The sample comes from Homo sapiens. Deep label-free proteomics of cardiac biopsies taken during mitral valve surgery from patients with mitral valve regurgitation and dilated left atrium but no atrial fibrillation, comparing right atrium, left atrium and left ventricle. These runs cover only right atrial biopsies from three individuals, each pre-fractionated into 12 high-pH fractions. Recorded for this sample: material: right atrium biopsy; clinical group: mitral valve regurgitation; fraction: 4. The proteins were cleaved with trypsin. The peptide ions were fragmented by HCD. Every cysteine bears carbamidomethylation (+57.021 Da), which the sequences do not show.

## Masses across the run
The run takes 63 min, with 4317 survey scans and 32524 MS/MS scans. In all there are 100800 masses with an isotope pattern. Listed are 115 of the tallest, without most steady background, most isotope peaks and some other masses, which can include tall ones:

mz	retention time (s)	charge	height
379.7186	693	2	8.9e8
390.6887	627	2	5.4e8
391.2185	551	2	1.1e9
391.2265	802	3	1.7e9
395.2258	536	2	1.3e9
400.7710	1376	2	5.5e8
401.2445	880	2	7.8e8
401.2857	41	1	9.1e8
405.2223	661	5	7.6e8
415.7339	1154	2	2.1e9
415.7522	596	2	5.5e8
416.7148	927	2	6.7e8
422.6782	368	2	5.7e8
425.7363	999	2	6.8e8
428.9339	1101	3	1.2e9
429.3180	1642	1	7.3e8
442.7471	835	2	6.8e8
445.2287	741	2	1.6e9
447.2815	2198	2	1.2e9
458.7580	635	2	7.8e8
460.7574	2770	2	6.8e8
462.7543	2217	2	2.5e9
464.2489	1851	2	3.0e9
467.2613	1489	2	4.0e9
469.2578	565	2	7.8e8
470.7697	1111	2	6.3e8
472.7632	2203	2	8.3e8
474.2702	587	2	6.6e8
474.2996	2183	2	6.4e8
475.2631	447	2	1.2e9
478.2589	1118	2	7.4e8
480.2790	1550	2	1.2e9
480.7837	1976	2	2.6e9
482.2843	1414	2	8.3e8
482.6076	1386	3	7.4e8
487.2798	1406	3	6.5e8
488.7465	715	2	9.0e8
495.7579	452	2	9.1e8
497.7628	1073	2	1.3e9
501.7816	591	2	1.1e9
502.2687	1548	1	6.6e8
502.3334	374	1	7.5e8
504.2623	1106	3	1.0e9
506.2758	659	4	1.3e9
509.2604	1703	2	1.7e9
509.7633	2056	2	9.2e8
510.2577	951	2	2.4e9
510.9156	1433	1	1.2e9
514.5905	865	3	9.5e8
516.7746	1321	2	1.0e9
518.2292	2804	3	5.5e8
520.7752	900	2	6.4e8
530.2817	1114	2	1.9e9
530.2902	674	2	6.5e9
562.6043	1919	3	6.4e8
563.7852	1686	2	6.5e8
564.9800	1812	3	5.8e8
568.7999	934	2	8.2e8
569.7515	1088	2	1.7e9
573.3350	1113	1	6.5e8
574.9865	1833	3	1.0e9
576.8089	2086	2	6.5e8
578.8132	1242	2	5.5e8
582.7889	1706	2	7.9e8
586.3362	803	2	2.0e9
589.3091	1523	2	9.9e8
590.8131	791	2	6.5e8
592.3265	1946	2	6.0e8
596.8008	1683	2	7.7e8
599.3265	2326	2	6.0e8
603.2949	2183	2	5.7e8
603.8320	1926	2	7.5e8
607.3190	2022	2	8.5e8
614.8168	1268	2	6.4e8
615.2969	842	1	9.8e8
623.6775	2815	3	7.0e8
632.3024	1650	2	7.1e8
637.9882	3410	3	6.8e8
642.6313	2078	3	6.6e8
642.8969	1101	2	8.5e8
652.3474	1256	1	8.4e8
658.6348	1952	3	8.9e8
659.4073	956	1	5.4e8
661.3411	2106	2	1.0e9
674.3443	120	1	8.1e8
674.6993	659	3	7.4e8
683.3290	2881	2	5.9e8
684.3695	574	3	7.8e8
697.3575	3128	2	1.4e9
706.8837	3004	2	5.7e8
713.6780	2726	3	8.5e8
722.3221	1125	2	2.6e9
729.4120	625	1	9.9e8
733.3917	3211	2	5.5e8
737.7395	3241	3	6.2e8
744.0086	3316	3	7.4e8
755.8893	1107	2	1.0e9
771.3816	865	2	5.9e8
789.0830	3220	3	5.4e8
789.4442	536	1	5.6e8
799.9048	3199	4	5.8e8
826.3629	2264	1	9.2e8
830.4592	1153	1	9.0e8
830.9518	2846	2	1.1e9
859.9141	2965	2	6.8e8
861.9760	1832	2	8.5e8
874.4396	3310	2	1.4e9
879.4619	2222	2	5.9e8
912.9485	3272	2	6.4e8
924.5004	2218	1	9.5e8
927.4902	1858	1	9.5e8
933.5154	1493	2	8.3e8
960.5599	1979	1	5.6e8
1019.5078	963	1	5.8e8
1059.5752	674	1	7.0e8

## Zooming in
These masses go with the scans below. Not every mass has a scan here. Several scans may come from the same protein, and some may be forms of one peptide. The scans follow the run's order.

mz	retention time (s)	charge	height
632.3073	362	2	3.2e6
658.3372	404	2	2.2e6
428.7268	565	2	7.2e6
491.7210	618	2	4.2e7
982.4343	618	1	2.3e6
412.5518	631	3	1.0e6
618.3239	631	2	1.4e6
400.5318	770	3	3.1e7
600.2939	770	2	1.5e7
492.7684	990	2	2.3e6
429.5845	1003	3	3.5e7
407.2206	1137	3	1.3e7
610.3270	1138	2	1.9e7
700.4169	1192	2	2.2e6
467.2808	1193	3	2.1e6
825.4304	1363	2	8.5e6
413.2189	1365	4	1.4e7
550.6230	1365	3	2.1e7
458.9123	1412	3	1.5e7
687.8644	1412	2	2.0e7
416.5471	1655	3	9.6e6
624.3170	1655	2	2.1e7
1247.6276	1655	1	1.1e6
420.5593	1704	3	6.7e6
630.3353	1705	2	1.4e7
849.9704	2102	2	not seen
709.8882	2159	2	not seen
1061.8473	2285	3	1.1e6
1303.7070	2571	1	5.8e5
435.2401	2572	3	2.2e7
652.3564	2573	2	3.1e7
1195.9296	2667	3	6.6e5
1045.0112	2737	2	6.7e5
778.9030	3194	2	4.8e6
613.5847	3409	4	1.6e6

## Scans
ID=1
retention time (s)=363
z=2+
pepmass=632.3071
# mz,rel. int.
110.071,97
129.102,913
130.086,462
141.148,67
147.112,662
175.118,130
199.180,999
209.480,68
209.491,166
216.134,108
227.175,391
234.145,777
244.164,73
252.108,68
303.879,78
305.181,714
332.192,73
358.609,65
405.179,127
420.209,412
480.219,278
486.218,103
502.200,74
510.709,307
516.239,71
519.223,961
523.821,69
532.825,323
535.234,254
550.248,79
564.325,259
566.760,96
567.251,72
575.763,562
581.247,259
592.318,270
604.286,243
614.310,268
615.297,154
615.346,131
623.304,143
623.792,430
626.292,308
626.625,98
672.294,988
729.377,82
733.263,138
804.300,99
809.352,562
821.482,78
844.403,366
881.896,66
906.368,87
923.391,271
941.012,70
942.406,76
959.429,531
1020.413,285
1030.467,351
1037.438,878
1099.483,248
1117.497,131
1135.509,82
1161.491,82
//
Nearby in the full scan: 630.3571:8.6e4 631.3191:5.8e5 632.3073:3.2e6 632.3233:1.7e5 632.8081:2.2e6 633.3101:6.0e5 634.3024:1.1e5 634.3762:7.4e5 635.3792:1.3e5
Identified fragments: 110.071 (Imm-H) | 129.102 (y1-18) | 130.086 (y1-17) | 147.112 (y1) | 199.180 (a2) | 216.134 (y2-18) | 227.175 (b2) | 234.145 (y2) | 252.108 (internal NH) | 305.181 (y3) | 405.179 (y7(2+)) | 420.209 (y4) | 480.219 (b8(2+)) | 510.709 (y9-17(2+)) | 519.223 (y9(2+)) | 535.234 (y5) | 550.248 (b10-18(2+)) | 564.325 (a5) | 566.760 (y10-18(2+)) | 567.251 (y10-17(2+)) | 575.763 (y10(2+)) | 592.318 (b5) | 623.304 (precursor-18(2+)) | 623.792 (precursor-17(2+)) | 672.294 (y6) | 729.377 (b6) | 809.352 (y7) | 844.403 (b7) | 906.368 (y8-17) | 923.391 (y8) | 942.406 (b8-17) | 959.429 (b8) | 1020.413 (y9-17) | 1030.467 (b9) | 1037.438 (y9) | 1099.483 (b10-18) | 1117.497 (b10)
Candidates, best first:
1. LLNNHHDDASK (99%)
From: Serine/threonine-protein phosphatase 2A regulatory subunit B'' subunit alpha (PPP2R3A, Q06190)

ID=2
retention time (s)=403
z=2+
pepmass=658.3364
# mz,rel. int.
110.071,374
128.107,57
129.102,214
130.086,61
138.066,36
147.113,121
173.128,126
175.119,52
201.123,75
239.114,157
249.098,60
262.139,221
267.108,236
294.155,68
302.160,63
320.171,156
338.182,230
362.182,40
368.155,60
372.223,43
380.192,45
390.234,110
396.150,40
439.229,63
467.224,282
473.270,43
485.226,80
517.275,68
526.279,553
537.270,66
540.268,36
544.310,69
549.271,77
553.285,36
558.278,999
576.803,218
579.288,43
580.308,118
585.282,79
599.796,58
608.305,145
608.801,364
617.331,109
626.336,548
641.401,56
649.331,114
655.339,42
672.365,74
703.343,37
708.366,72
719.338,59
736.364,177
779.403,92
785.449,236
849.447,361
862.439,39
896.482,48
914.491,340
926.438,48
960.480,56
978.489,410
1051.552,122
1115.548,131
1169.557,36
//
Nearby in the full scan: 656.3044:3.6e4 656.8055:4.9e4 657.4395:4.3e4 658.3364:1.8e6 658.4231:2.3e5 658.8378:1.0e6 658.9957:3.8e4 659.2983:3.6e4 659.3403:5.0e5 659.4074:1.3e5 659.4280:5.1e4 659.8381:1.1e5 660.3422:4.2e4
Identified fragments: 110.071 (Imm-H) | 129.102 (y1-18) | 130.086 (y1-17) | 147.113 (y1) | 173.128 (a2) | 201.123 (b2) | 239.114 (internal TH) | 249.098 (internal HE-18) | 262.139 (y2) | 267.108 (internal HE) | 320.171 (b3-18) | 338.182 (b3) | 362.182 (internal HEL-18) | 368.155 (internal THE) | 372.223 (y3-18) | 380.192 (internal HEL) | 390.234 (y3) | 439.229 (a4) | 467.224 (b4) | 473.270 (y4-64) | 526.279 (y9-64(2+)) | 537.270 (y4) | 544.310 (y5-64) | 549.271 (y9-18(2+)) | 558.278 (y9(2+)) | 576.803 (y10-64(2+)) | 580.308 (b5) | 585.282 (b10(2+)) | 599.796 (y10-18(2+)) | 608.305 (y5) | 608.801 (y10(2+)) | 626.336 (precursor-64(2+)) | 649.331 (precursor-18(2+)) | 672.365 (y6-64) | 708.366 (b6) | 719.338 (y6-17) | 736.364 (y6) | 779.403 (b7) | 785.449 (y7-64) | 849.447 (y7) | 862.439 (b8-64) | 914.491 (y8-64) | 926.438 (b8) | 960.480 (y8-18) | 978.489 (y8) | 1051.552 (y9-64) | 1115.548 (y9) | 1169.557 (b10)
Candidates, best first:
1. VTHELQAM(ox)KDK (99%)
From: 26S proteasome regulatory subunit 6A (PSMC3, P17980)

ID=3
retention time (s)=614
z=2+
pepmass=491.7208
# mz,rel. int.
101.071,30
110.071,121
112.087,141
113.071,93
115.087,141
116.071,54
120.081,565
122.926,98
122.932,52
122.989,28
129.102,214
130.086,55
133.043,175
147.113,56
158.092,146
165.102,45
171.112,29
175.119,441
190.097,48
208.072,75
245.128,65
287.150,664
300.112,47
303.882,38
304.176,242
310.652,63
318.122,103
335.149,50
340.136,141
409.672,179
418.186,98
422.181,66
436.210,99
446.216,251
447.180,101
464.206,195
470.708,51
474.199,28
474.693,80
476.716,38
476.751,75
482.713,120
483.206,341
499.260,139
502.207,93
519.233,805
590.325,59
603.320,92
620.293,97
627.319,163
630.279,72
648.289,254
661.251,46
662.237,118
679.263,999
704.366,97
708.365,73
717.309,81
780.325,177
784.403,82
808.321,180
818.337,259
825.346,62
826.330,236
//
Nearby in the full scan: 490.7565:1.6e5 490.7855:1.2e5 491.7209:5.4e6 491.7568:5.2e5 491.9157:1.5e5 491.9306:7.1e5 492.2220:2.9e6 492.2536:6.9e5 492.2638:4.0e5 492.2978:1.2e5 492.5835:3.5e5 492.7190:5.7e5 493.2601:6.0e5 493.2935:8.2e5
Identified fragments: 112.087 (Imm-R-17) | 120.081 (Imm-F) | 133.043 (Imm-C(cam)) | 158.092 (y1-17) | 175.119 (y1) | 287.150 (b2-17) | 304.176 (b2) | 318.122 (y2-17) | 335.149 (y2) | 340.136 (y5(2+)) | 409.672 (y6-17(2+)) | 418.186 (y6(2+)) | 422.181 (y3) | 436.210 (a3) | 447.180 (b3-17) | 464.206 (b3) | 482.713 (precursor-18(2+)) | 483.206 (precursor-17(2+)) | 502.207 (y4-17) | 519.233 (y4) | 620.293 (a5) | 630.279 (b5-18) | 648.289 (b5) | 661.251 (y5-18) | 662.237 (y5-17) | 679.263 (y5) | 780.325 (a6) | 808.321 (b6) | 818.337 (y6-17)
Candidates, best first:
1. FRCPSCR (99%)
From: Tripartite motif-containing protein 55 (TRIM55, Q9BYV6) (or a close relative)

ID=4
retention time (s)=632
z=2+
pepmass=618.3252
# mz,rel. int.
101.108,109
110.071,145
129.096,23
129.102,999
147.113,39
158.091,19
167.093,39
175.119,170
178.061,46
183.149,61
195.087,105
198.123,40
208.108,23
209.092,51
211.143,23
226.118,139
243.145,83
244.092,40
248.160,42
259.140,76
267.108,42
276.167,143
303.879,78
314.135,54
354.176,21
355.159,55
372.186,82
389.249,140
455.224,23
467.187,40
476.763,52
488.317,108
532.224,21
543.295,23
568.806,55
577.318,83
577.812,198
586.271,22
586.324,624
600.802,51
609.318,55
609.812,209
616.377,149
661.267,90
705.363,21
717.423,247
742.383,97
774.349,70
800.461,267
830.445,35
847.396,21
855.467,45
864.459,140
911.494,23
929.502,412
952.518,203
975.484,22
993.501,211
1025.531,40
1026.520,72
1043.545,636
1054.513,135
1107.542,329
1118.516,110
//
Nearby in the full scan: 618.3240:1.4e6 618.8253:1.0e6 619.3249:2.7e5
Identified fragments: 101.108 (a1) | 158.091 (y1-17) | 175.119 (y1) | 226.118 (b2-17) | 243.145 (b2) | 259.140 (y2-17) | 276.167 (y2) | 354.176 (b3-18) | 355.159 (b3-17) | 372.186 (b3) | 389.249 (y3) | 455.224 (b4-64) | 488.317 (y4) | 586.324 (precursor-64(2+)) | 609.318 (precursor-18(2+)) | 609.812 (precursor-17(2+)) | 616.377 (y5) | 717.423 (y6) | 800.461 (y7-64) | 847.396 (b7) | 864.459 (y7) | 929.502 (y8-64) | 975.484 (y8-18) | 993.501 (y8) | 1043.545 (y9-64) | 1107.542 (y9)
Candidates, best first:
1. KNEM(ox)TQVITR (99%)
From: Tripartite motif-containing protein 55 (TRIM55, Q9BYV6)

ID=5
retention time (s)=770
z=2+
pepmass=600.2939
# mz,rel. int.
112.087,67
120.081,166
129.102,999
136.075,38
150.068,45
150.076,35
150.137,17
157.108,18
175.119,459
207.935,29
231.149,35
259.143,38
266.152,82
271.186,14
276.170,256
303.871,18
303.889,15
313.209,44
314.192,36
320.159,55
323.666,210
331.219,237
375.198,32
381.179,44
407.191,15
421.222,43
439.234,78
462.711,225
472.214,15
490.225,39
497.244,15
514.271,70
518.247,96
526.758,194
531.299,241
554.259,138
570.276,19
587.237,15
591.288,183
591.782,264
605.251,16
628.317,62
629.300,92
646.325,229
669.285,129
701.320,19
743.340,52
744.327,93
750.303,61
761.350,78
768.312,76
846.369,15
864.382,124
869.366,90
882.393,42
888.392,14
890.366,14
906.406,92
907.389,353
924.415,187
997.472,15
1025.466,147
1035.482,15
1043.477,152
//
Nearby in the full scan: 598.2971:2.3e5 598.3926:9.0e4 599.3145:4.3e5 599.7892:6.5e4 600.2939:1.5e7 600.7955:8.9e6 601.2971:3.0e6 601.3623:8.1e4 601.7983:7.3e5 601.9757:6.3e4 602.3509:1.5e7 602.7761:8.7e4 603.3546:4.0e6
Identified fragments: 112.087 (Imm-R-17) | 120.081 (Imm-F) | 136.075 (Imm-Y) | 157.108 (y1-18) | 175.119 (y1) | 259.143 (b2-17) | 266.152 (y4(2+)) | 276.170 (b2) | 313.209 (y2-18) | 314.192 (y2-17) | 323.666 (y5(2+)) | 331.219 (y2) | 381.179 (y6(2+)) | 407.191 (internal KYD) | 421.222 (b3-18) | 439.234 (b3) | 462.711 (y7(2+)) | 472.214 (internal DAER) | 514.271 (y4-17) | 518.247 (y8-17(2+)) | 526.758 (y8(2+)) | 531.299 (y4) | 554.259 (b4) | 591.288 (precursor-18(2+)) | 591.782 (precursor-17(2+)) | 628.317 (y5-18) | 629.300 (y5-17) | 646.325 (y5) | 669.285 (b5) | 743.340 (y6-18) | 744.327 (y6-17) | 761.350 (y6) | 869.366 (b7) | 906.406 (y7-18) | 907.389 (y7-17) | 924.415 (y7) | 997.472 (a8) | 1025.466 (b8) | 1035.482 (y8-17)
Candidates, best first:
1. FKYDDAERR (99%)
From: Elongation factor 1-delta (EEF1D, P29692)

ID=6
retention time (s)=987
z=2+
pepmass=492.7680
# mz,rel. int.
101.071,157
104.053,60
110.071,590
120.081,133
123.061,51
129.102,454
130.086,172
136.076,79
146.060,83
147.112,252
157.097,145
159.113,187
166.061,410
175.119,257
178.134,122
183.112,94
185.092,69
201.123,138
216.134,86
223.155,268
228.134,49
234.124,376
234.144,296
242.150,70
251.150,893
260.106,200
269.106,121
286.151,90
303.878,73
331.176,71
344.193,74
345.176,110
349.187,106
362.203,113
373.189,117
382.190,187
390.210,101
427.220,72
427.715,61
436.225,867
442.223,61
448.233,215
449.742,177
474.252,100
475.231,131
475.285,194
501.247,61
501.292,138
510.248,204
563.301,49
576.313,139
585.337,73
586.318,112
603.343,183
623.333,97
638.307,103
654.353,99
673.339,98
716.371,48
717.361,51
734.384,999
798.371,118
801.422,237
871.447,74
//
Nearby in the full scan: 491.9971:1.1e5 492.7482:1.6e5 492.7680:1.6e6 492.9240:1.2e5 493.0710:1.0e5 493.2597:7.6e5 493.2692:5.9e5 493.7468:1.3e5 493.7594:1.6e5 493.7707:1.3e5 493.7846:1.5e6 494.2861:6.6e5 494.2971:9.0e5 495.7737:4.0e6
Identified fragments: 101.071 (Imm-Q) | 104.053 (Imm-M) | 110.071 (Imm-H) | 129.102 (y1-18) | 130.086 (y1-17) | 147.112 (y1) | 216.134 (y2-18) | 223.155 (a2) | 234.144 (y2) | 242.150 (internal QL) | 251.150 (b2) | 260.106 (internal MQ) | 269.106 (internal HM) | 344.193 (y3-18) | 345.176 (y3-17) | 362.203 (y3) | 373.189 (internal MQL) | 382.190 (b3) | 427.220 (y7-18(2+)) | 427.715 (y7-17(2+)) | 436.225 (y7(2+)) | 475.285 (y4) | 501.247 (internal MQLQ) | 510.248 (b4) | 585.337 (y5-18) | 586.318 (y5-17) | 603.343 (y5) | 623.333 (b5) | 716.371 (y6-18) | 717.361 (y6-17) | 734.384 (y6) | 871.447 (y7)
Candidates, best first:
1. LHMQLQSK (99%)
From: Beta-soluble NSF attachment protein (NAPB, Q9H115)

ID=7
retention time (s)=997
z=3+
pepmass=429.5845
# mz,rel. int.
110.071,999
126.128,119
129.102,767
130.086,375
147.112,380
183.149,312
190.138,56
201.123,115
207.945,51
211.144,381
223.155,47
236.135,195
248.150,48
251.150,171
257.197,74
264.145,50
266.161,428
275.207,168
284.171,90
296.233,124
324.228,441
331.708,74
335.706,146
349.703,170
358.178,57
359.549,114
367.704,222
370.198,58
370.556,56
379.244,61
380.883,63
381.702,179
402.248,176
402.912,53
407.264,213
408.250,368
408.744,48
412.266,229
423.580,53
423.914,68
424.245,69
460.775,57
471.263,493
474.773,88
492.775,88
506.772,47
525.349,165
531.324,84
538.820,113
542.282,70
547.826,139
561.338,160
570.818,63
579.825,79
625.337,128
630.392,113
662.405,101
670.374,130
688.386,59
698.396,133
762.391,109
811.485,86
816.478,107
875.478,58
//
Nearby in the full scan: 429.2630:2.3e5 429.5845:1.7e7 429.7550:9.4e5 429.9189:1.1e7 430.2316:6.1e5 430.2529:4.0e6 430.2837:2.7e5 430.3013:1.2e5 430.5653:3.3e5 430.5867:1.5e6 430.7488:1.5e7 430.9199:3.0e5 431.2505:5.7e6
Identified fragments: 110.071 (Imm-H) | 129.102 (y1-18) | 130.086 (y1-17) | 147.112 (y1) | 266.161 (y2-18) | 284.171 (y2) | 331.708 (y5(2+)) | 379.244 (internal HIK) | 381.702 (b6(2+)) | 412.266 (y3) | 423.580 (precursor-18(3+)) | 423.914 (precursor-17(3+)) | 424.245 (precursor-17(3+)+i) | 525.349 (y4) | 570.818 (b9(2+)) | 625.337 (b5) | 662.405 (y5) | 762.391 (b6) | 875.478 (b7)
Candidates, best first:
1. EELPRHIKHK (30%)
From: Centrosomal protein of 104 kDa (CEP104, O60308), if the peptide is right

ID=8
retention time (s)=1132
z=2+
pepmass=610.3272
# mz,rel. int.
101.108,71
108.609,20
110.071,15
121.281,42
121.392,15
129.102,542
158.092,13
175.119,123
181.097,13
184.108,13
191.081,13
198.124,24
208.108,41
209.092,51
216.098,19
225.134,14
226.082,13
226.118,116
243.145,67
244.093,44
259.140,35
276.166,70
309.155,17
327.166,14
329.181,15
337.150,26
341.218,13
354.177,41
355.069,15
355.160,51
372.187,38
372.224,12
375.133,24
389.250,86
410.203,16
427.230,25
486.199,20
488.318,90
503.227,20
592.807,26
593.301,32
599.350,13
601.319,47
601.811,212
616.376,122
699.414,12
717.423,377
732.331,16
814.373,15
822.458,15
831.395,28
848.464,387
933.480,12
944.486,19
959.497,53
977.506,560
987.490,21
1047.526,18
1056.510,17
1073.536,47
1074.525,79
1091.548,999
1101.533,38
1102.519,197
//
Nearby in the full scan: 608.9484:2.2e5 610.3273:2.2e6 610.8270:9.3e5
Against scan 4, the neutral mass is about 16.00 Da lighter. Shared peaks include that scan's b2, b3, y1, y2, y3, y4, y5 and y6. Shifted by that mass: that scan's b7 to 831.395, y7 to 848.464, y8 to 977.506, y9 to 1091.548.
Identified fragments: 101.108 (a1) | 158.092 (y1-17) | 175.119 (y1) | 216.098 (internal NE-28) | 225.134 (b2-18) | 226.082 (internal NE-18) | 226.118 (b2-17) | 243.145 (b2) | 244.093 (internal NE) | 259.140 (y2-17) | 276.166 (y2) | 329.181 (internal TQV) | 341.218 (internal QVI) | 354.177 (b3-18) | 355.160 (b3-17) | 372.187 (b3) | 372.224 (y3-17) | 375.133 (internal NEM) | 389.250 (y3) | 486.199 (b4-17) | 488.318 (y4) | 503.227 (b4) | 599.350 (y5-17) | 601.319 (precursor-18(2+)) | 601.811 (precursor-17(2+)) | 616.376 (y5) | 699.414 (y6-18) | 717.423 (y6) | 732.331 (b6) | 814.373 (b7-17) | 831.395 (b7) | 848.464 (y7) | 944.486 (b8) | 959.497 (y8-18) | 977.506 (y8) | 1073.536 (y9-18) | 1074.525 (y9-17) | 1091.548 (y9)
Candidates, best first:
1. KNEMTQVITR (99%)
From: Tripartite motif-containing protein 55 (TRIM55, Q9BYV6)

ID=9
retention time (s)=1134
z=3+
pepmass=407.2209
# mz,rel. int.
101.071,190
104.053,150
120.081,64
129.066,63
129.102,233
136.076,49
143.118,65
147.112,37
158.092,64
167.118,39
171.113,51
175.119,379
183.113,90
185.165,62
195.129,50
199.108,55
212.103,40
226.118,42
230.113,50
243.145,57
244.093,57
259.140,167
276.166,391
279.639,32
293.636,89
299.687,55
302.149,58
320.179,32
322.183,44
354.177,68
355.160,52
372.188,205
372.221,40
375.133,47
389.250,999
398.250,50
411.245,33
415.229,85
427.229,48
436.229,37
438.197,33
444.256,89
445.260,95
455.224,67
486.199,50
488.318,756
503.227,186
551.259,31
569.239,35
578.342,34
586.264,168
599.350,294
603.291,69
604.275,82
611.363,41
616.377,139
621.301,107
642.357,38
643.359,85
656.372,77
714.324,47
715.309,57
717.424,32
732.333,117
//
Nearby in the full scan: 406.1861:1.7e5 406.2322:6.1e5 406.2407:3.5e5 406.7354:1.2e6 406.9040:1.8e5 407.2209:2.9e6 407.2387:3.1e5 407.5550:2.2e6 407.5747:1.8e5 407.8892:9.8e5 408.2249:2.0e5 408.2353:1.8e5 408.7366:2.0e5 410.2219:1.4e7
The same neutral mass as scan 8, at another charge and at about the same time. The peaks in common include that scan's b4, b6, y1, y2, y3, y4, y5 and y6.
Identified fragments: 101.071 (Imm-Q) | 104.053 (Imm-M) | 158.092 (y1-17) | 175.119 (y1) | 195.129 (y3(2+)) | 212.103 (internal TQ-18) | 226.118 (b2-17) | 230.113 (internal TQ) | 243.145 (b2) | 244.093 (internal NE) | 259.140 (y2-17) | 276.166 (y2) | 293.636 (b5-18(2+)) | 299.687 (y5-18(2+)) | 354.177 (b3-18) | 355.160 (b3-17) | 372.188 (b3) | 372.221 (y3-17) | 375.133 (internal NEM) | 389.250 (y3) | 486.199 (b4-17) | 488.318 (y4) | 503.227 (b4) | 586.264 (b5-18) | 599.350 (y5-17) | 604.275 (b5) | 616.377 (y5) | 714.324 (b6-18) | 715.309 (b6-17) | 717.424 (y6) | 732.333 (b6)
Candidates, best first:
1. KNEMTQVITR (99%)
From: Tripartite motif-containing protein 55 (TRIM55, Q9BYV6)

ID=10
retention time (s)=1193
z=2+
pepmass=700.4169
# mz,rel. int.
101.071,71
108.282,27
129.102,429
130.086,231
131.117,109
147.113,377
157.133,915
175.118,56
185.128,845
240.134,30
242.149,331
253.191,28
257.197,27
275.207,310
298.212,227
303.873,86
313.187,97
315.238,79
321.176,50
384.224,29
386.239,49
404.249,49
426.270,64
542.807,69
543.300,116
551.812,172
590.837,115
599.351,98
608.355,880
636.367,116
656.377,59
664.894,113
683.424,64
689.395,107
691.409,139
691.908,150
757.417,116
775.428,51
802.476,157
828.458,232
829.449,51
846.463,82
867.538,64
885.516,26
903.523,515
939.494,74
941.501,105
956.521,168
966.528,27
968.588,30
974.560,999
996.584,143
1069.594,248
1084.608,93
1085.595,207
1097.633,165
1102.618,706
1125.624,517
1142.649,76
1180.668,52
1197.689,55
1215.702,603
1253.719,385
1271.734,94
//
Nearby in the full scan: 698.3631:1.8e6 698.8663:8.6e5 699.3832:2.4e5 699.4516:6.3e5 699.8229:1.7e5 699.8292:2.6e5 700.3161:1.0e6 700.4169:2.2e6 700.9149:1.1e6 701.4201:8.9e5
Identified fragments: 101.071 (Imm-Q) | 129.102 (y1-18) | 130.086 (y1-17) | 147.113 (y1) | 157.133 (a2) | 185.128 (b2) | 242.149 (internal LQ) | 257.197 (y2-18) | 275.207 (y2) | 298.212 (b3) | 313.187 (internal LQA) | 386.239 (y3-18) | 404.249 (y3) | 426.270 (b4) | 542.807 (y9-18(2+)) | 543.300 (y9-17(2+)) | 551.812 (y9(2+)) | 599.351 (y10-18(2+)) | 608.355 (y10(2+)) | 656.377 (y11-17(2+)) | 664.894 (y11(2+)) | 689.395 (y5) | 691.409 (precursor-18(2+)) | 691.908 (precursor-17(2+)) | 802.476 (y6) | 867.538 (b8) | 885.516 (y7-18) | 903.523 (y7) | 968.588 (a9) | 974.560 (y8) | 996.584 (b9) | 1084.608 (y9-18) | 1085.595 (y9-17) | 1097.633 (a10) | 1102.618 (y9) | 1125.624 (b10) | 1197.689 (y10-18) | 1215.702 (y10) | 1253.719 (b11)
Candidates, best first:
1. AILQATLREEKK (99%)
From: Aminoacyl tRNA synthase complex-interacting multifunctional protein 1 (AIMP1, Q12904)

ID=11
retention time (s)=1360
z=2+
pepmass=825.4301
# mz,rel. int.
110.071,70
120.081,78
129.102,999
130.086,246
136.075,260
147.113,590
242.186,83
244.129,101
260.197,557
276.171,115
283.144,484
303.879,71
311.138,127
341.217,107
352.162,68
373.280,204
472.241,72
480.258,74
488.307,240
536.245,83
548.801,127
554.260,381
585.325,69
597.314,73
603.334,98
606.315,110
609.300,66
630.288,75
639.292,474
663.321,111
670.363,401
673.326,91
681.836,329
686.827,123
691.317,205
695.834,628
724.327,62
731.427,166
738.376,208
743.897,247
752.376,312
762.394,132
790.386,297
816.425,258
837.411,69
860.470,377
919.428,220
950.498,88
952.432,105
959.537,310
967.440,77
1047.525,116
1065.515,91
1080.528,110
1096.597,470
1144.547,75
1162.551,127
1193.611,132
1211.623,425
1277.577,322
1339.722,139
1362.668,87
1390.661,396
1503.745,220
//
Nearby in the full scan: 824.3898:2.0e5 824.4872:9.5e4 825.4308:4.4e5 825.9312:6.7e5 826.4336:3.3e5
Identified fragments: 110.071 (Imm-H) | 120.081 (Imm-F) | 129.102 (y1-18) | 130.086 (y1-17) | 136.075 (Imm-Y) | 147.113 (y1) | 242.186 (y2-18) | 244.129 (internal KD) | 260.197 (y2) | 276.171 (internal FK) | 283.144 (a2) | 311.138 (b2) | 352.162 (internal DHV) | 373.280 (y3) | 472.241 (internal VEKD) | 480.258 (internal KDHV) | 488.307 (y4) | 536.245 (b4-18) | 548.801 (y9(2+)) | 554.260 (b4) | 585.325 (y5-18) | 597.314 (y10-18(2+)) | 603.334 (y5) | 606.315 (y10(2+)) | 630.288 (b10-18(2+)) | 639.292 (b10(2+)) | 663.321 (a5) | 670.363 (y11(2+)) | 686.827 (b11-18(2+)) | 691.317 (b5) | 695.834 (b11(2+)) | 731.427 (y6) | 743.897 (y12(2+)) | 752.376 (b12(2+)) | 762.394 (a6) | 790.386 (b6) | 816.425 (precursor-18(2+)) | 860.470 (y7) | 919.428 (b7) | 959.537 (y8) | 1047.525 (b8) | 1096.597 (y9) | 1144.547 (b9-18) | 1162.551 (b9) | 1193.611 (y10-18) | 1211.623 (y10) | 1277.577 (b10) | 1339.722 (y11) | 1362.668 (a11) | 1390.661 (b11) | 1503.745 (b12)
Candidates, best first:
1. YFKDHVEKDDIIK (99%)
From: Kelch-like protein 41 (KLHL41, O60662)

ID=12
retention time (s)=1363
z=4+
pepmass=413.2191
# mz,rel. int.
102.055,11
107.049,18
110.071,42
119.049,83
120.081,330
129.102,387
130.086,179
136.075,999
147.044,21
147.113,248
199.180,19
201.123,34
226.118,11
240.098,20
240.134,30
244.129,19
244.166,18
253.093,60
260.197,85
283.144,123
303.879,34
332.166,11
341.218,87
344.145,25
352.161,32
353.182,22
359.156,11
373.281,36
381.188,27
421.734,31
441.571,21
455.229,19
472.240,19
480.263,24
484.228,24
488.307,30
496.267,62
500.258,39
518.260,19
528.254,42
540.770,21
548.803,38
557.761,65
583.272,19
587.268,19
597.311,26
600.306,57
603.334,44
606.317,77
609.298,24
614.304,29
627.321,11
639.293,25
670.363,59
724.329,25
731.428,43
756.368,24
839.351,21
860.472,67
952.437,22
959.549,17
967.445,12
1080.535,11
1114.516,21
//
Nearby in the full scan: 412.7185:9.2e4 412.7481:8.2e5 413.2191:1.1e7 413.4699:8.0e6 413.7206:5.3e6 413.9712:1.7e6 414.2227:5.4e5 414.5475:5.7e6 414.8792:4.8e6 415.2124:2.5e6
Same neutral mass as scan 11, at another charge and at about the same time. Recurring here: that scan's y4, y5, y6, y7, y8, y9(2+), y10(2+) and y11(2+).
Identified fragments: 102.055 (Imm-E) | 110.071 (Imm-H) | 120.081 (Imm-F) | 129.102 (y1-18) | 130.086 (y1-17) | 136.075 (Imm-Y) | 147.113 (y1) | 244.129 (internal KD) | 253.093 (internal DH) | 260.197 (y2) | 283.144 (a2) | 344.145 (internal DDI) | 352.161 (internal DHV) | 359.156 (internal KDD) | 373.281 (y3) | 381.188 (internal KDH) | 421.734 (y7-18(2+)) | 472.240 (internal VEKD) | 488.307 (y4) | 496.267 (y12(3+)) | 528.254 (internal FKDH) | 548.803 (y9(2+)) | 597.311 (y10-18(2+)) | 603.334 (y5) | 606.317 (y10(2+)) | 639.293 (b10(2+)) | 670.363 (y11(2+)) | 731.428 (y6) | 860.472 (y7) | 959.549 (y8)
Candidates, best first:
1. YFKDHVEKDDIIK (99%)
From: Kelch-like protein 41 (KLHL41, O60662)

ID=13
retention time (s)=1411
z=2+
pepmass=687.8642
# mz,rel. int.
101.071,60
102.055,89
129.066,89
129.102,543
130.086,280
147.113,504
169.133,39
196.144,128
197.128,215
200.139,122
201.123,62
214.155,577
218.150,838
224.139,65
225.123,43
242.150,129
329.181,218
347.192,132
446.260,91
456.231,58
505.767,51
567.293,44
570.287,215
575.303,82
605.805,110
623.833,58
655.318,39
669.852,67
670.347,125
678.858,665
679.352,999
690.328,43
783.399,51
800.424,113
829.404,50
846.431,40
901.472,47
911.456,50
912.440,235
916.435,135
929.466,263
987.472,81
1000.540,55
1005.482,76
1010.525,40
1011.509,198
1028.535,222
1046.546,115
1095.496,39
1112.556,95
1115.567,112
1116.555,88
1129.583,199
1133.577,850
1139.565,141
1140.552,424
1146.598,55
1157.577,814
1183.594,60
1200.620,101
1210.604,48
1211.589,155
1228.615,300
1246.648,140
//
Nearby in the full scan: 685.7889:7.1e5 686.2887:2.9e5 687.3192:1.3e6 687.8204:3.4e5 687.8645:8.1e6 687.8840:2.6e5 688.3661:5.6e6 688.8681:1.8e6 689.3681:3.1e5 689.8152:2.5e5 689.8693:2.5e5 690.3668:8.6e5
Identified fragments: 101.071 (a1) | 102.055 (Imm-E) | 129.102 (y1-18) | 130.086 (y1-17) | 147.113 (y1) | 200.139 (y2-18) | 201.123 (y2-17) | 214.155 (a2) | 218.150 (y2) | 224.139 (b2-18) | 225.123 (b2-17) | 242.150 (b2) | 329.181 (b3) | 347.192 (y3) | 446.260 (y4) | 456.231 (b8-18(2+)) | 505.767 (b9-18(2+)) | 567.293 (y10(2+)) | 570.287 (b10-18(2+)) | 575.303 (y5) | 605.805 (b11-18(2+)) | 623.833 (y11(2+)) | 678.858 (precursor-18(2+)) | 679.352 (precursor-17(2+)) | 690.328 (y6) | 783.399 (b7-17) | 800.424 (b7) | 829.404 (y7-17) | 846.431 (y7) | 901.472 (a8) | 911.456 (b8-18) | 912.440 (b8-17) | 929.466 (b8) | 1000.540 (a9) | 1010.525 (b9-18) | 1011.509 (b9-17) | 1028.535 (b9) | 1046.546 (y9) | 1115.567 (y10-18) | 1116.555 (y10-17) | 1129.583 (a10) | 1133.577 (y10) | 1139.565 (b10-18) | 1140.552 (b10-17) | 1157.577 (b10) | 1200.620 (a11) | 1210.604 (b11-18) | 1211.589 (b11-17) | 1228.615 (b11)
Candidates, best first:
1. QISSLRDEVEAK (99%)
From: Kinesin-1 heavy chain (KIF5B, P33176)

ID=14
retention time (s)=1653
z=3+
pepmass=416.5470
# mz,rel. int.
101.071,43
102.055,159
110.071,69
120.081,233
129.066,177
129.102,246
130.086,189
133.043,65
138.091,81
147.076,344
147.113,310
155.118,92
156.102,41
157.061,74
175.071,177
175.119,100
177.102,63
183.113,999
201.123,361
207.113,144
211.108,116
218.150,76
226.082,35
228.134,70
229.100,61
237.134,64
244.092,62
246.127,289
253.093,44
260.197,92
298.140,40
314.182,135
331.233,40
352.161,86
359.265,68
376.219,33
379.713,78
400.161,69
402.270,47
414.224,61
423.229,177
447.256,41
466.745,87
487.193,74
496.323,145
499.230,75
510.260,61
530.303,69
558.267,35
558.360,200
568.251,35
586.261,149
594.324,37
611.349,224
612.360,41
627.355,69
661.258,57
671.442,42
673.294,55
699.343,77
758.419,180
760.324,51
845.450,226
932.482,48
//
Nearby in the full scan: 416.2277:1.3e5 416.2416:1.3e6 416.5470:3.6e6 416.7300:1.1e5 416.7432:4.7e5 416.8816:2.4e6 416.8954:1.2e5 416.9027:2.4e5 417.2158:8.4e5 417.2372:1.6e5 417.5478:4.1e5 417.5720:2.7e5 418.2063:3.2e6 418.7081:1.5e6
Identified fragments: 102.055 (a1) | 110.071 (Imm-H) | 120.081 (Imm-F) | 129.102 (y1-18) | 130.086 (y1-17) | 147.113 (y1) | 201.123 (a2) | 211.108 (b2-18) | 260.197 (y2) | 298.140 (b3-18) | 352.161 (internal DHV) | 359.265 (y3) | 379.713 (y6(2+)) | 400.161 (internal FDH) | 414.224 (y7-18(2+)) | 423.229 (y7(2+)) | 466.745 (y8(2+)) | 487.193 (internal SFDH) | 496.323 (y4) | 499.230 (internal FDHV) | 510.260 (y9(2+)) | 594.324 (y5-17) | 611.349 (y5) | 758.419 (y6) | 845.450 (y7) | 932.482 (y8)
Candidates, best first:
1. EVSSSFDHVIK (99%)
From: Mitochondrial carrier homolog 2 (MTCH2, Q9Y6C9)

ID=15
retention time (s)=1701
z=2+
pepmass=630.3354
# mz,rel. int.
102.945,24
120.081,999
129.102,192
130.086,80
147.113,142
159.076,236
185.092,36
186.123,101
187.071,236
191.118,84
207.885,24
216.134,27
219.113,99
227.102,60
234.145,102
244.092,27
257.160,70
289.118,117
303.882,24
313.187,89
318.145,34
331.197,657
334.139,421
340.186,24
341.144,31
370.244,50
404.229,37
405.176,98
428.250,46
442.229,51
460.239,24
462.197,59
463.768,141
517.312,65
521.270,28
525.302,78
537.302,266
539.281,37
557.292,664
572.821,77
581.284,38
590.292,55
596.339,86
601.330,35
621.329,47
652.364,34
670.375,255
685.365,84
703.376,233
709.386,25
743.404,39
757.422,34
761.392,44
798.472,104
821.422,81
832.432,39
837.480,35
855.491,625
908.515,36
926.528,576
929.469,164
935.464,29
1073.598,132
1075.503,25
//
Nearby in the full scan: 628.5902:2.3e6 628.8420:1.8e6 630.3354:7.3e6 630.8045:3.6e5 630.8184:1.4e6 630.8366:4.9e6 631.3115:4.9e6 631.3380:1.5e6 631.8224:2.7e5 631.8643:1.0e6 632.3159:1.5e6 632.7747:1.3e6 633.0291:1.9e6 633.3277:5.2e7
Identified fragments: 120.081 (Imm-F) | 129.102 (y1-18) | 130.086 (y1-17) | 147.113 (y1) | 159.076 (a2) | 185.092 (internal PS) | 186.123 (internal GK) | 187.071 (b2) | 191.118 (internal AF-28) | 216.134 (y2-18) | 219.113 (internal AF) | 227.102 (internal PE) | 234.145 (y2) | 257.160 (internal AGK) | 313.187 (y3-18) | 331.197 (y3) | 334.139 (b3) | 340.186 (internal LPE) | 370.244 (internal AGKL) | 404.229 (internal FAGK) | 405.176 (b4) | 428.250 (y8(2+)) | 442.229 (y4-18) | 460.239 (y4) | 462.197 (b5) | 463.768 (y9(2+)) | 537.302 (y10(2+)) | 539.281 (y5-18) | 557.292 (y5) | 572.821 (y11(2+)) | 590.292 (b6) | 621.329 (precursor-18(2+)) | 652.364 (y6-18) | 670.375 (y6) | 685.365 (b7-18) | 703.376 (b7) | 798.472 (y7) | 837.480 (y8-18) | 855.491 (y8) | 908.515 (y9-18) | 926.528 (y9) | 929.469 (b9) | 1073.598 (y10)
Candidates, best first:
1. DAFAGKLPEPSK (99%)
From: Kelch-like protein 41 (KLHL41, O60662)

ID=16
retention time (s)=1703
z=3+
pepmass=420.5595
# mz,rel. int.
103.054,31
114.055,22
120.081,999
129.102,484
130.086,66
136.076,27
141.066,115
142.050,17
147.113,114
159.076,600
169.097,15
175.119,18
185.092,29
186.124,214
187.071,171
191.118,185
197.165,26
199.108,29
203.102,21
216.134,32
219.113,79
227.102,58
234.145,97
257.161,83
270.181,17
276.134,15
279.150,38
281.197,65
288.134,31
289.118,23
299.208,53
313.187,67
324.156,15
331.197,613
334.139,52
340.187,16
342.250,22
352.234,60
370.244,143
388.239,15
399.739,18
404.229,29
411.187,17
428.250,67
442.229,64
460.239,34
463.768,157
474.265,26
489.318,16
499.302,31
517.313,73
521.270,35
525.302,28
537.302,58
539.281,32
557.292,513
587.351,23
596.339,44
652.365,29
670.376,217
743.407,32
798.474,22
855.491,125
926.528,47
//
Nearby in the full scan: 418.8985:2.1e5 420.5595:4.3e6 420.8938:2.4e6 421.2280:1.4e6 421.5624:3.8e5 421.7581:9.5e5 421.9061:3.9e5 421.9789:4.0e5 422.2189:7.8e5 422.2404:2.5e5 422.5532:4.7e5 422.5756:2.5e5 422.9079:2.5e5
The same neutral mass as scan 15, at another charge and at about the same time. Shared peaks include scan 15's y5, y6, y7, y8, y8(2+), y9, y9(2+) and y10(2+).
Identified fragments: 120.081 (Imm-F) | 129.102 (y1-18) | 130.086 (y1-17) | 147.113 (y1) | 159.076 (a2) | 185.092 (internal PS) | 186.124 (internal GK) | 187.071 (b2) | 191.118 (internal AF-28) | 199.108 (internal PE-28) | 216.134 (y2-18) | 219.113 (internal AF) | 227.102 (internal PE) | 234.145 (y2) | 257.161 (internal AGK) | 276.134 (internal FAG) | 279.150 (y5(2+)) | 299.208 (internal GKL) | 313.187 (y3-18) | 324.156 (internal PEP) | 331.197 (y3) | 334.139 (b3) | 340.187 (internal LPE) | 370.244 (internal AGKL) | 399.739 (y7(2+)) | 404.229 (internal FAGK) | 411.187 (internal PEPS) | 428.250 (y8(2+)) | 442.229 (y4-18) | 460.239 (y4) | 463.768 (y9(2+)) | 537.302 (y10(2+)) | 539.281 (y5-18) | 557.292 (y5) | 652.365 (y6-18) | 670.376 (y6) | 798.474 (y7) | 855.491 (y8) | 926.528 (y9)
Candidates, best first:
1. DAFAGKLPEPSK (99%)
From: Kelch-like protein 41 (KLHL41, O60662)

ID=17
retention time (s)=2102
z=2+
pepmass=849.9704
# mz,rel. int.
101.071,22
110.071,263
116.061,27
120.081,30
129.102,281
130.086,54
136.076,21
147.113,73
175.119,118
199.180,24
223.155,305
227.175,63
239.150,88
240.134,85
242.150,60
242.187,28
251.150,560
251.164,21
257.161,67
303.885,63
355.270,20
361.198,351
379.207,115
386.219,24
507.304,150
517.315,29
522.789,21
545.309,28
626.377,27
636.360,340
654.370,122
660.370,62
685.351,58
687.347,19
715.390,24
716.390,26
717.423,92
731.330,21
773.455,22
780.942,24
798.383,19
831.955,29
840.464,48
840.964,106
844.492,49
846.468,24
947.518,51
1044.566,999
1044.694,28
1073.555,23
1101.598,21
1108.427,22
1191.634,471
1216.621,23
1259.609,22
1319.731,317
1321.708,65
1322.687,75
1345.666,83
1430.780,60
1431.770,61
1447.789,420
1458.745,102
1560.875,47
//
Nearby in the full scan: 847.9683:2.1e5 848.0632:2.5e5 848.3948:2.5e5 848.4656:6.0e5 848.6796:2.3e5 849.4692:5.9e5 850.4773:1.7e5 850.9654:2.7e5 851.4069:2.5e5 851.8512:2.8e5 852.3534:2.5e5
Identified fragments: 101.071 (Imm-Q) | 110.071 (Imm-H) | 120.081 (Imm-F) | 175.119 (y1) | 223.155 (a2) | 242.150 (internal LQ) | 251.150 (b2) | 257.161 (y2-17) | 361.198 (b3-18) | 379.207 (b3) | 507.304 (b4) | 517.315 (internal LQKF) | 522.789 (y10(2+)) | 626.377 (a5) | 636.360 (b5-18) | 654.370 (b5) | 660.370 (y12(2+)) | 715.390 (y13-18(2+)) | 717.423 (y7) | 780.942 (y14(2+)) | 840.464 (precursor-18(2+)) | 840.964 (precursor-17(2+)) | 846.468 (y8) | 947.518 (y9) | 1044.566 (y10) | 1191.634 (y11) | 1319.731 (y12) | 1447.789 (y13) | 1560.875 (y14)
Candidates, best first:
1. HLQKFPTEGLSSVVR isolated at M+1 (99%)
From: von Willebrand factor A domain-containing protein 8 (VWA8, A3KMH1)

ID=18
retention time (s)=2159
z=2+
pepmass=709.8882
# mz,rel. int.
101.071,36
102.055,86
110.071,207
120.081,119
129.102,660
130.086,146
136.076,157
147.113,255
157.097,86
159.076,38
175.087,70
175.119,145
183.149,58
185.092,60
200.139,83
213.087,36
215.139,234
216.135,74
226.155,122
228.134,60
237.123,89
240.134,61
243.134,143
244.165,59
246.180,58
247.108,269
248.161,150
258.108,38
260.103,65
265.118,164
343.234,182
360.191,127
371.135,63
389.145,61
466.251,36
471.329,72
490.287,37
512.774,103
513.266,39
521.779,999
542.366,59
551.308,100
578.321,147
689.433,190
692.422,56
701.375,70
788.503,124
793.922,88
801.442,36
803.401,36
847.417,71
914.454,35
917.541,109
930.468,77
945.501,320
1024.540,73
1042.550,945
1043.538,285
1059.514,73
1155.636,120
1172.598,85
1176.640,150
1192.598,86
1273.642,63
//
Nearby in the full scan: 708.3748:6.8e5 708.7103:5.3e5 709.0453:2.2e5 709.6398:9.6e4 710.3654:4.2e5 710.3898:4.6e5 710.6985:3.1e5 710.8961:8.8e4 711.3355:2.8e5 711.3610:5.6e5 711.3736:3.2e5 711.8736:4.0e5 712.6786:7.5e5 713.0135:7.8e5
Identified fragments: 102.055 (Imm-E) | 120.081 (Imm-F) | 215.139 (a2) | 243.134 (b2) | 246.180 (y2) | 343.234 (y3) | 471.329 (y4) | 542.366 (y5) | 551.308 (y9-18(2+)) | 689.433 (y6) | 701.375 (precursor-17(2+)) | 788.503 (y7) | 917.541 (y8) | 1059.514 (b9-17) | 1176.640 (y10)
Candidates, best first:
1. LEGW(ox)EVFAKPKV (75%)
From: NADH dehydrogenase [ubiquinone] 1 alpha subcomplex subunit 11 (NDUFA11, Q86Y39), if the peptide is right

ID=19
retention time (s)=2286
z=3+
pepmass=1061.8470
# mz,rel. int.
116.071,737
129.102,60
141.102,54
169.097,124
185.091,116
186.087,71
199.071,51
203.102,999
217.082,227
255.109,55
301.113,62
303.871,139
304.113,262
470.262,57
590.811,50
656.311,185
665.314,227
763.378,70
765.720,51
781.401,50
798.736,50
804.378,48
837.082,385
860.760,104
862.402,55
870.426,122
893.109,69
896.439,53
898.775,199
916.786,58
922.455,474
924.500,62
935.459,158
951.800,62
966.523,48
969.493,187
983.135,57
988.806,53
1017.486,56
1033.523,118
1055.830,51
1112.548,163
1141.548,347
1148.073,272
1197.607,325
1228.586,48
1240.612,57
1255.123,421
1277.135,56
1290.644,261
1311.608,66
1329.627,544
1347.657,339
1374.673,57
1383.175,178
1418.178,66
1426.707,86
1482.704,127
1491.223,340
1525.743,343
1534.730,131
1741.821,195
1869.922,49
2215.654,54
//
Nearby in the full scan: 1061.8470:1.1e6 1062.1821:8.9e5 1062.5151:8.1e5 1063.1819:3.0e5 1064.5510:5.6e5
Identified fragments: 116.071 (y1) | 141.102 (a2) | 169.097 (b2) | 185.091 (y2-18) | 186.087 (internal AN) | 199.071 (internal SE-18) | 203.102 (y2) | 217.082 (internal SE) | 301.113 (internal DAN) | 304.113 (internal DST) | 470.262 (b5) | 656.311 (b13-18(2+)) | 665.314 (b13(2+)) | 763.378 (b15(2+)) | 862.402 (b17-18(2+)) | 870.426 (b8) | 935.459 (b18(2+)) | 969.493 (b9) | 1033.523 (b20(2+)) | 1055.830 (precursor-18(3+)) | 1112.548 (b22(2+)) | 1141.548 (b11) | 1148.073 (b23(2+)) | 1197.607 (b24(2+)) | 1228.586 (b12) | 1255.123 (b25(2+)) | 1290.644 (b26(2+)) | 1311.608 (b13-18) | 1329.627 (b13) | 1347.657 (b27(2+)) | 1374.673 (b28-17(2+)) | 1383.175 (b28(2+)) | 1418.178 (b29-17(2+)) | 1482.704 (b30-17(2+)) | 1491.223 (b30(2+)) | 1525.743 (b15) | 1534.730 (b31(2+)) | 1741.821 (b17) | 1869.922 (b18)
Candidates, best first:
1. APTTVEDRVGDSTPVSEKPVSAAVDANASESP (99%)
From: Golgi reassembly-stacking protein 2 (GORASP2, Q9H8Y8)

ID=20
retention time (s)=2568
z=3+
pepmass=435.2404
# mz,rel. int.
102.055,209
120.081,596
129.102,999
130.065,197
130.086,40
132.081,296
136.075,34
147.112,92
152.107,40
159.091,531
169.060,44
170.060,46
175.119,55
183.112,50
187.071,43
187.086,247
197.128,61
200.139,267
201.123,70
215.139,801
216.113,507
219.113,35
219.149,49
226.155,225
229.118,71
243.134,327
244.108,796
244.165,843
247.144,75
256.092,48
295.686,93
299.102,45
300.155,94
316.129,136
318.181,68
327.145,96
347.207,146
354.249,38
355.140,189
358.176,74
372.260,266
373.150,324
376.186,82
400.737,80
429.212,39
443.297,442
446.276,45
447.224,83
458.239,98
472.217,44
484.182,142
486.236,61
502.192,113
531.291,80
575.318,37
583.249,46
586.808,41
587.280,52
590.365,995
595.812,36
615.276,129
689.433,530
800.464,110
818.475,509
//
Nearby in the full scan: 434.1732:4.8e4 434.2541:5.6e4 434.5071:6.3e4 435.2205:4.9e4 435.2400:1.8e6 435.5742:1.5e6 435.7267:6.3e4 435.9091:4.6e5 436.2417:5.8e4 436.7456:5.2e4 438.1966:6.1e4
Identified fragments: 102.055 (Imm-E) | 120.081 (Imm-F) | 129.102 (y1-18) | 130.086 (y1-17) | 147.112 (y1) | 159.091 (Imm-W) | 169.060 (internal EG-18) | 187.071 (internal EG) | 200.139 (internal AK) | 201.123 (internal EV-28) | 215.139 (a2) | 216.113 (internal GW-28) | 219.113 (internal FA) | 219.149 (internal VF-28) | 226.155 (y2-18) | 229.118 (internal EV) | 243.134 (b2) | 244.108 (internal GW) | 244.165 (y2) | 247.144 (internal VF) | 295.686 (y5(2+)) | 300.155 (b3) | 316.129 (internal WE) | 318.181 (internal VFA) | 347.207 (internal FAK) | 354.249 (y3-18) | 355.140 (internal EGW-18) | 358.176 (internal EVF-18) | 372.260 (y3) | 373.150 (internal EGW) | 376.186 (internal EVF) | 400.737 (y7-18(2+)) | 443.297 (y4) | 446.276 (internal VFAK) | 447.224 (internal EVFA) | 458.239 (a4) | 472.217 (internal GWEV) | 486.236 (b4) | 502.192 (internal EGWE) | 531.291 (y9(2+)) | 586.808 (y10-18(2+)) | 587.280 (a5) | 590.365 (y5) | 595.812 (y10(2+)) | 615.276 (b5) | 689.433 (y6) | 800.464 (y7-18) | 818.475 (y7)
Candidates, best first:
1. LEGWEVFAKPK (99%)
From: NADH dehydrogenase [ubiquinone] 1 alpha subcomplex subunit 11 (NDUFA11, Q86Y39)

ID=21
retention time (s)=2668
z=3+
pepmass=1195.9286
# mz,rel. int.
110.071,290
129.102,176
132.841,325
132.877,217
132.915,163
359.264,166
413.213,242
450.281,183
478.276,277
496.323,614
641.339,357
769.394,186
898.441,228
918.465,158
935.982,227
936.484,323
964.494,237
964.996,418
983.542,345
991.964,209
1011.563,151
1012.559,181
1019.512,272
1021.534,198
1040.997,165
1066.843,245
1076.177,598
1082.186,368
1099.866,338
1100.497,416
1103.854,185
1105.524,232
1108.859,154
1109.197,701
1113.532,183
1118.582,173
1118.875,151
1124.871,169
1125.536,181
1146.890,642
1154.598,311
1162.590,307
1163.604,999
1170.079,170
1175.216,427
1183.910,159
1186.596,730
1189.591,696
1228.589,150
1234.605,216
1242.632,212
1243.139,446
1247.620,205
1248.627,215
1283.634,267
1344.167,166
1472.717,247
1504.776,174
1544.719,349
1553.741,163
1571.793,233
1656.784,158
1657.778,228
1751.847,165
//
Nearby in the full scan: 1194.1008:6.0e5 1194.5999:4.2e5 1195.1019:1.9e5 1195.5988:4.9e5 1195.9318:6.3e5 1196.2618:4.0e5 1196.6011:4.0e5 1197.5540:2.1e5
Identified fragments: 110.071 (Imm-H) | 129.102 (y1-18) | 359.264 (y3) | 450.281 (a4) | 478.276 (b4) | 496.323 (y4) | 641.339 (b5) | 769.394 (b6) | 898.441 (b7) | 935.982 (y17(2+)) | 936.484 (y17(2+)+i) | 964.494 (y18(2+)) | 964.996 (y18(2+)+i) | 1019.512 (y9) | 1040.997 (b19(2+)) | 1100.497 (b9) | 1118.582 (y10) | 1170.079 (y22-17(2+)) | 1189.591 (precursor-17(3+)) | 1228.589 (b10) | 1242.632 (y23(2+)) | 1243.139 (y23(2+)+i) | 1247.620 (y11) | 1248.627 (y11+i) | 1544.719 (b28(2+)) | 1553.741 (y28(2+)) | 1656.784 (b14) | 1657.778 (b14+i)
Candidates, best first:
1. VLQHYQESDKGEELGPGNVQKEVSSSFDHVIK isolated at M+2 (85%)
From: Mitochondrial carrier homolog 2 (MTCH2, Q9Y6C9)

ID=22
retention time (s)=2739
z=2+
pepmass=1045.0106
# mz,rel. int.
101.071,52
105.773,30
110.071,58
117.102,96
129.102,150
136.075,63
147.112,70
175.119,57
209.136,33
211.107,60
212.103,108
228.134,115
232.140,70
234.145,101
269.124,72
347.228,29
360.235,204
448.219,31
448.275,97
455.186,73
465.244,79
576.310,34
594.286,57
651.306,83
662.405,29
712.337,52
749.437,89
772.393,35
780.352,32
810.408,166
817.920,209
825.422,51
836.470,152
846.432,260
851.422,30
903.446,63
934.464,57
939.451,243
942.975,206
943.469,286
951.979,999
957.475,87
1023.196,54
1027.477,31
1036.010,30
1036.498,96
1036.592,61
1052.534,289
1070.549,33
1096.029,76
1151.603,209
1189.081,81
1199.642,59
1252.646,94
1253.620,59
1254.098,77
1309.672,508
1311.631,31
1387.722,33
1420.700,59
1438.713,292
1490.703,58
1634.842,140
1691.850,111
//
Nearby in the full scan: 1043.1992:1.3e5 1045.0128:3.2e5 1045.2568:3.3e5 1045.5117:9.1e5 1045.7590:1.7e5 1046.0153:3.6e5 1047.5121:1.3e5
Identified fragments: 175.119 (y1) | 212.103 (internal PN) | 232.140 (y2) | 269.124 (internal PNG) | 360.235 (y3) | 455.186 (b5) | 465.244 (internal PNGPV) | 576.310 (y5) | 594.286 (internal PNGPVE) | 651.306 (b7) | 780.352 (b8) | 810.408 (y7) | 817.920 (y15(2+)) | 846.432 (y16(2+)) | 903.446 (y17(2+)) | 939.451 (y8) | 942.975 (y18-18(2+)) | 943.469 (y18-17(2+)) | 951.979 (y18(2+)) | 1036.010 (precursor-18(2+)) | 1036.498 (precursor-17(2+)) | 1052.534 (y9) | 1151.603 (y10) | 1252.646 (y11) | 1309.672 (y12) | 1420.700 (y13-18) | 1438.713 (y13) | 1634.842 (y15) | 1691.850 (y16)
Candidates, best first:
1. ADPNGPVEGTVIESFTDKGR (99%)
From: Translation initiation factor IF-2, mitochondrial (MTIF2, P46199)

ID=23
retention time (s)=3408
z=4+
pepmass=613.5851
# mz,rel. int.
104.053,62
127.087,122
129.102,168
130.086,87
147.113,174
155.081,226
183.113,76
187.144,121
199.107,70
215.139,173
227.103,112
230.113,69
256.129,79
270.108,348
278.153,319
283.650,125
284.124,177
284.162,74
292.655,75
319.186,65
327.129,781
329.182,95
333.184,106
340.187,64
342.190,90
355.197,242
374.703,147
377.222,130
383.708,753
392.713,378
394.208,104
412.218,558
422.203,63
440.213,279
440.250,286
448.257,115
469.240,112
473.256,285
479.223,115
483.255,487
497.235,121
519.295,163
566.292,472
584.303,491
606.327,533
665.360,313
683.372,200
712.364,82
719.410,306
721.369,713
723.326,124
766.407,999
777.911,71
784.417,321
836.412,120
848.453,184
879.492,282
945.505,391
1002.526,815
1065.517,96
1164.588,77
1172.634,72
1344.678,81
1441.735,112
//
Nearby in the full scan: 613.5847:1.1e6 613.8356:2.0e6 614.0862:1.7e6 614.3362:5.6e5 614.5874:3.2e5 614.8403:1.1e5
Identified fragments: -
Candidates, best first: not identified

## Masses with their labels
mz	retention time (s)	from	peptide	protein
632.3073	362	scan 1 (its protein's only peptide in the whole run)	LLNNHHDDASK	PPP2R3A (rests on one peptide)
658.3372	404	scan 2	VTHELQAM(ox)KDK	PSMC3
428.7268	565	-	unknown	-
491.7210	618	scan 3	FRCPSCR	TRIM55 (or a close relative)
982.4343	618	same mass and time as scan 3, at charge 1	FRCPSCR	TRIM55 (or a close relative)
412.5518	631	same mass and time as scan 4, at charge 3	KNEM(ox)TQVITR	TRIM55
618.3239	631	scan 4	KNEM(ox)TQVITR	TRIM55
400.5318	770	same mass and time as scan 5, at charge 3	FKYDDAERR	EEF1D
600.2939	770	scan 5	FKYDDAERR	EEF1D
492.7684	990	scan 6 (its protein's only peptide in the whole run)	LHMQLQSK	NAPB (rests on one peptide)
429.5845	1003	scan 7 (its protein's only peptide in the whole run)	EELPRHIKHK (only a guess)	CEP104, if the peptide is right (rests on one peptide)
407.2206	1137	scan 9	KNEMTQVITR	TRIM55
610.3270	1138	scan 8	KNEMTQVITR	TRIM55
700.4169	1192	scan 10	AILQATLREEKK	AIMP1
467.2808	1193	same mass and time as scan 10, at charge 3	AILQATLREEKK	AIMP1
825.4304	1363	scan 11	YFKDHVEKDDIIK	KLHL41
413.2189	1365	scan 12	YFKDHVEKDDIIK	KLHL41
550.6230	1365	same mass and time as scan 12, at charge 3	YFKDHVEKDDIIK	KLHL41
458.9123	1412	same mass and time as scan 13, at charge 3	QISSLRDEVEAK	KIF5B
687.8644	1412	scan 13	QISSLRDEVEAK	KIF5B
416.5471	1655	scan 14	EVSSSFDHVIK	MTCH2
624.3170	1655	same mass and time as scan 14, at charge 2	EVSSSFDHVIK	MTCH2
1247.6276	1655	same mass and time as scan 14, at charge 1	EVSSSFDHVIK	MTCH2
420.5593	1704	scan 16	DAFAGKLPEPSK	KLHL41
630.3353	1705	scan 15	DAFAGKLPEPSK	KLHL41
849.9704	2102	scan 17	HLQKFPTEGLSSVVR isolated at M+1	VWA8
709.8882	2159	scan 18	LEGW(ox)EVFAKPKV (uncertain)	NDUFA11, if the peptide is right
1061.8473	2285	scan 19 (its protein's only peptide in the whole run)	APTTVEDRVGDSTPVSEKPVSAAVDANASESP	GORASP2 (rests on one peptide)
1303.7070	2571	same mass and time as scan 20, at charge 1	LEGWEVFAKPK	NDUFA11
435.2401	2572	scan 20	LEGWEVFAKPK	NDUFA11
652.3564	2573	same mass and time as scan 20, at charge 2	LEGWEVFAKPK	NDUFA11
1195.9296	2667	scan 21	VLQHYQESDKGEELGPGNVQKEVSSSFDHVIK isolated at M+2	MTCH2
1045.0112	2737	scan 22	ADPNGPVEGTVIESFTDKGR	MTIF2
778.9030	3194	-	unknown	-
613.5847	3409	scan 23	unknown	-

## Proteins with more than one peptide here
- Scans 3, 4, 8 and 9: 2 peptides of Tripartite motif-containing protein 55 (TRIM55, Q9BYV6). These scans cover residues 76-82 and 226-235 of its 548 residues. 1 of the peptides could also come from a close relative.
- Scans 11, 12, 15 and 16: 2 peptides of Kelch-like protein 41 (KLHL41, O60662). These scans cover residues 231-243 and 257-268 of its 606 residues.
- Scans 14 and 21: 2 peptides of Mitochondrial carrier homolog 2 (MTCH2, Q9Y6C9). These scans cover residues 91-122 of its 303 residues.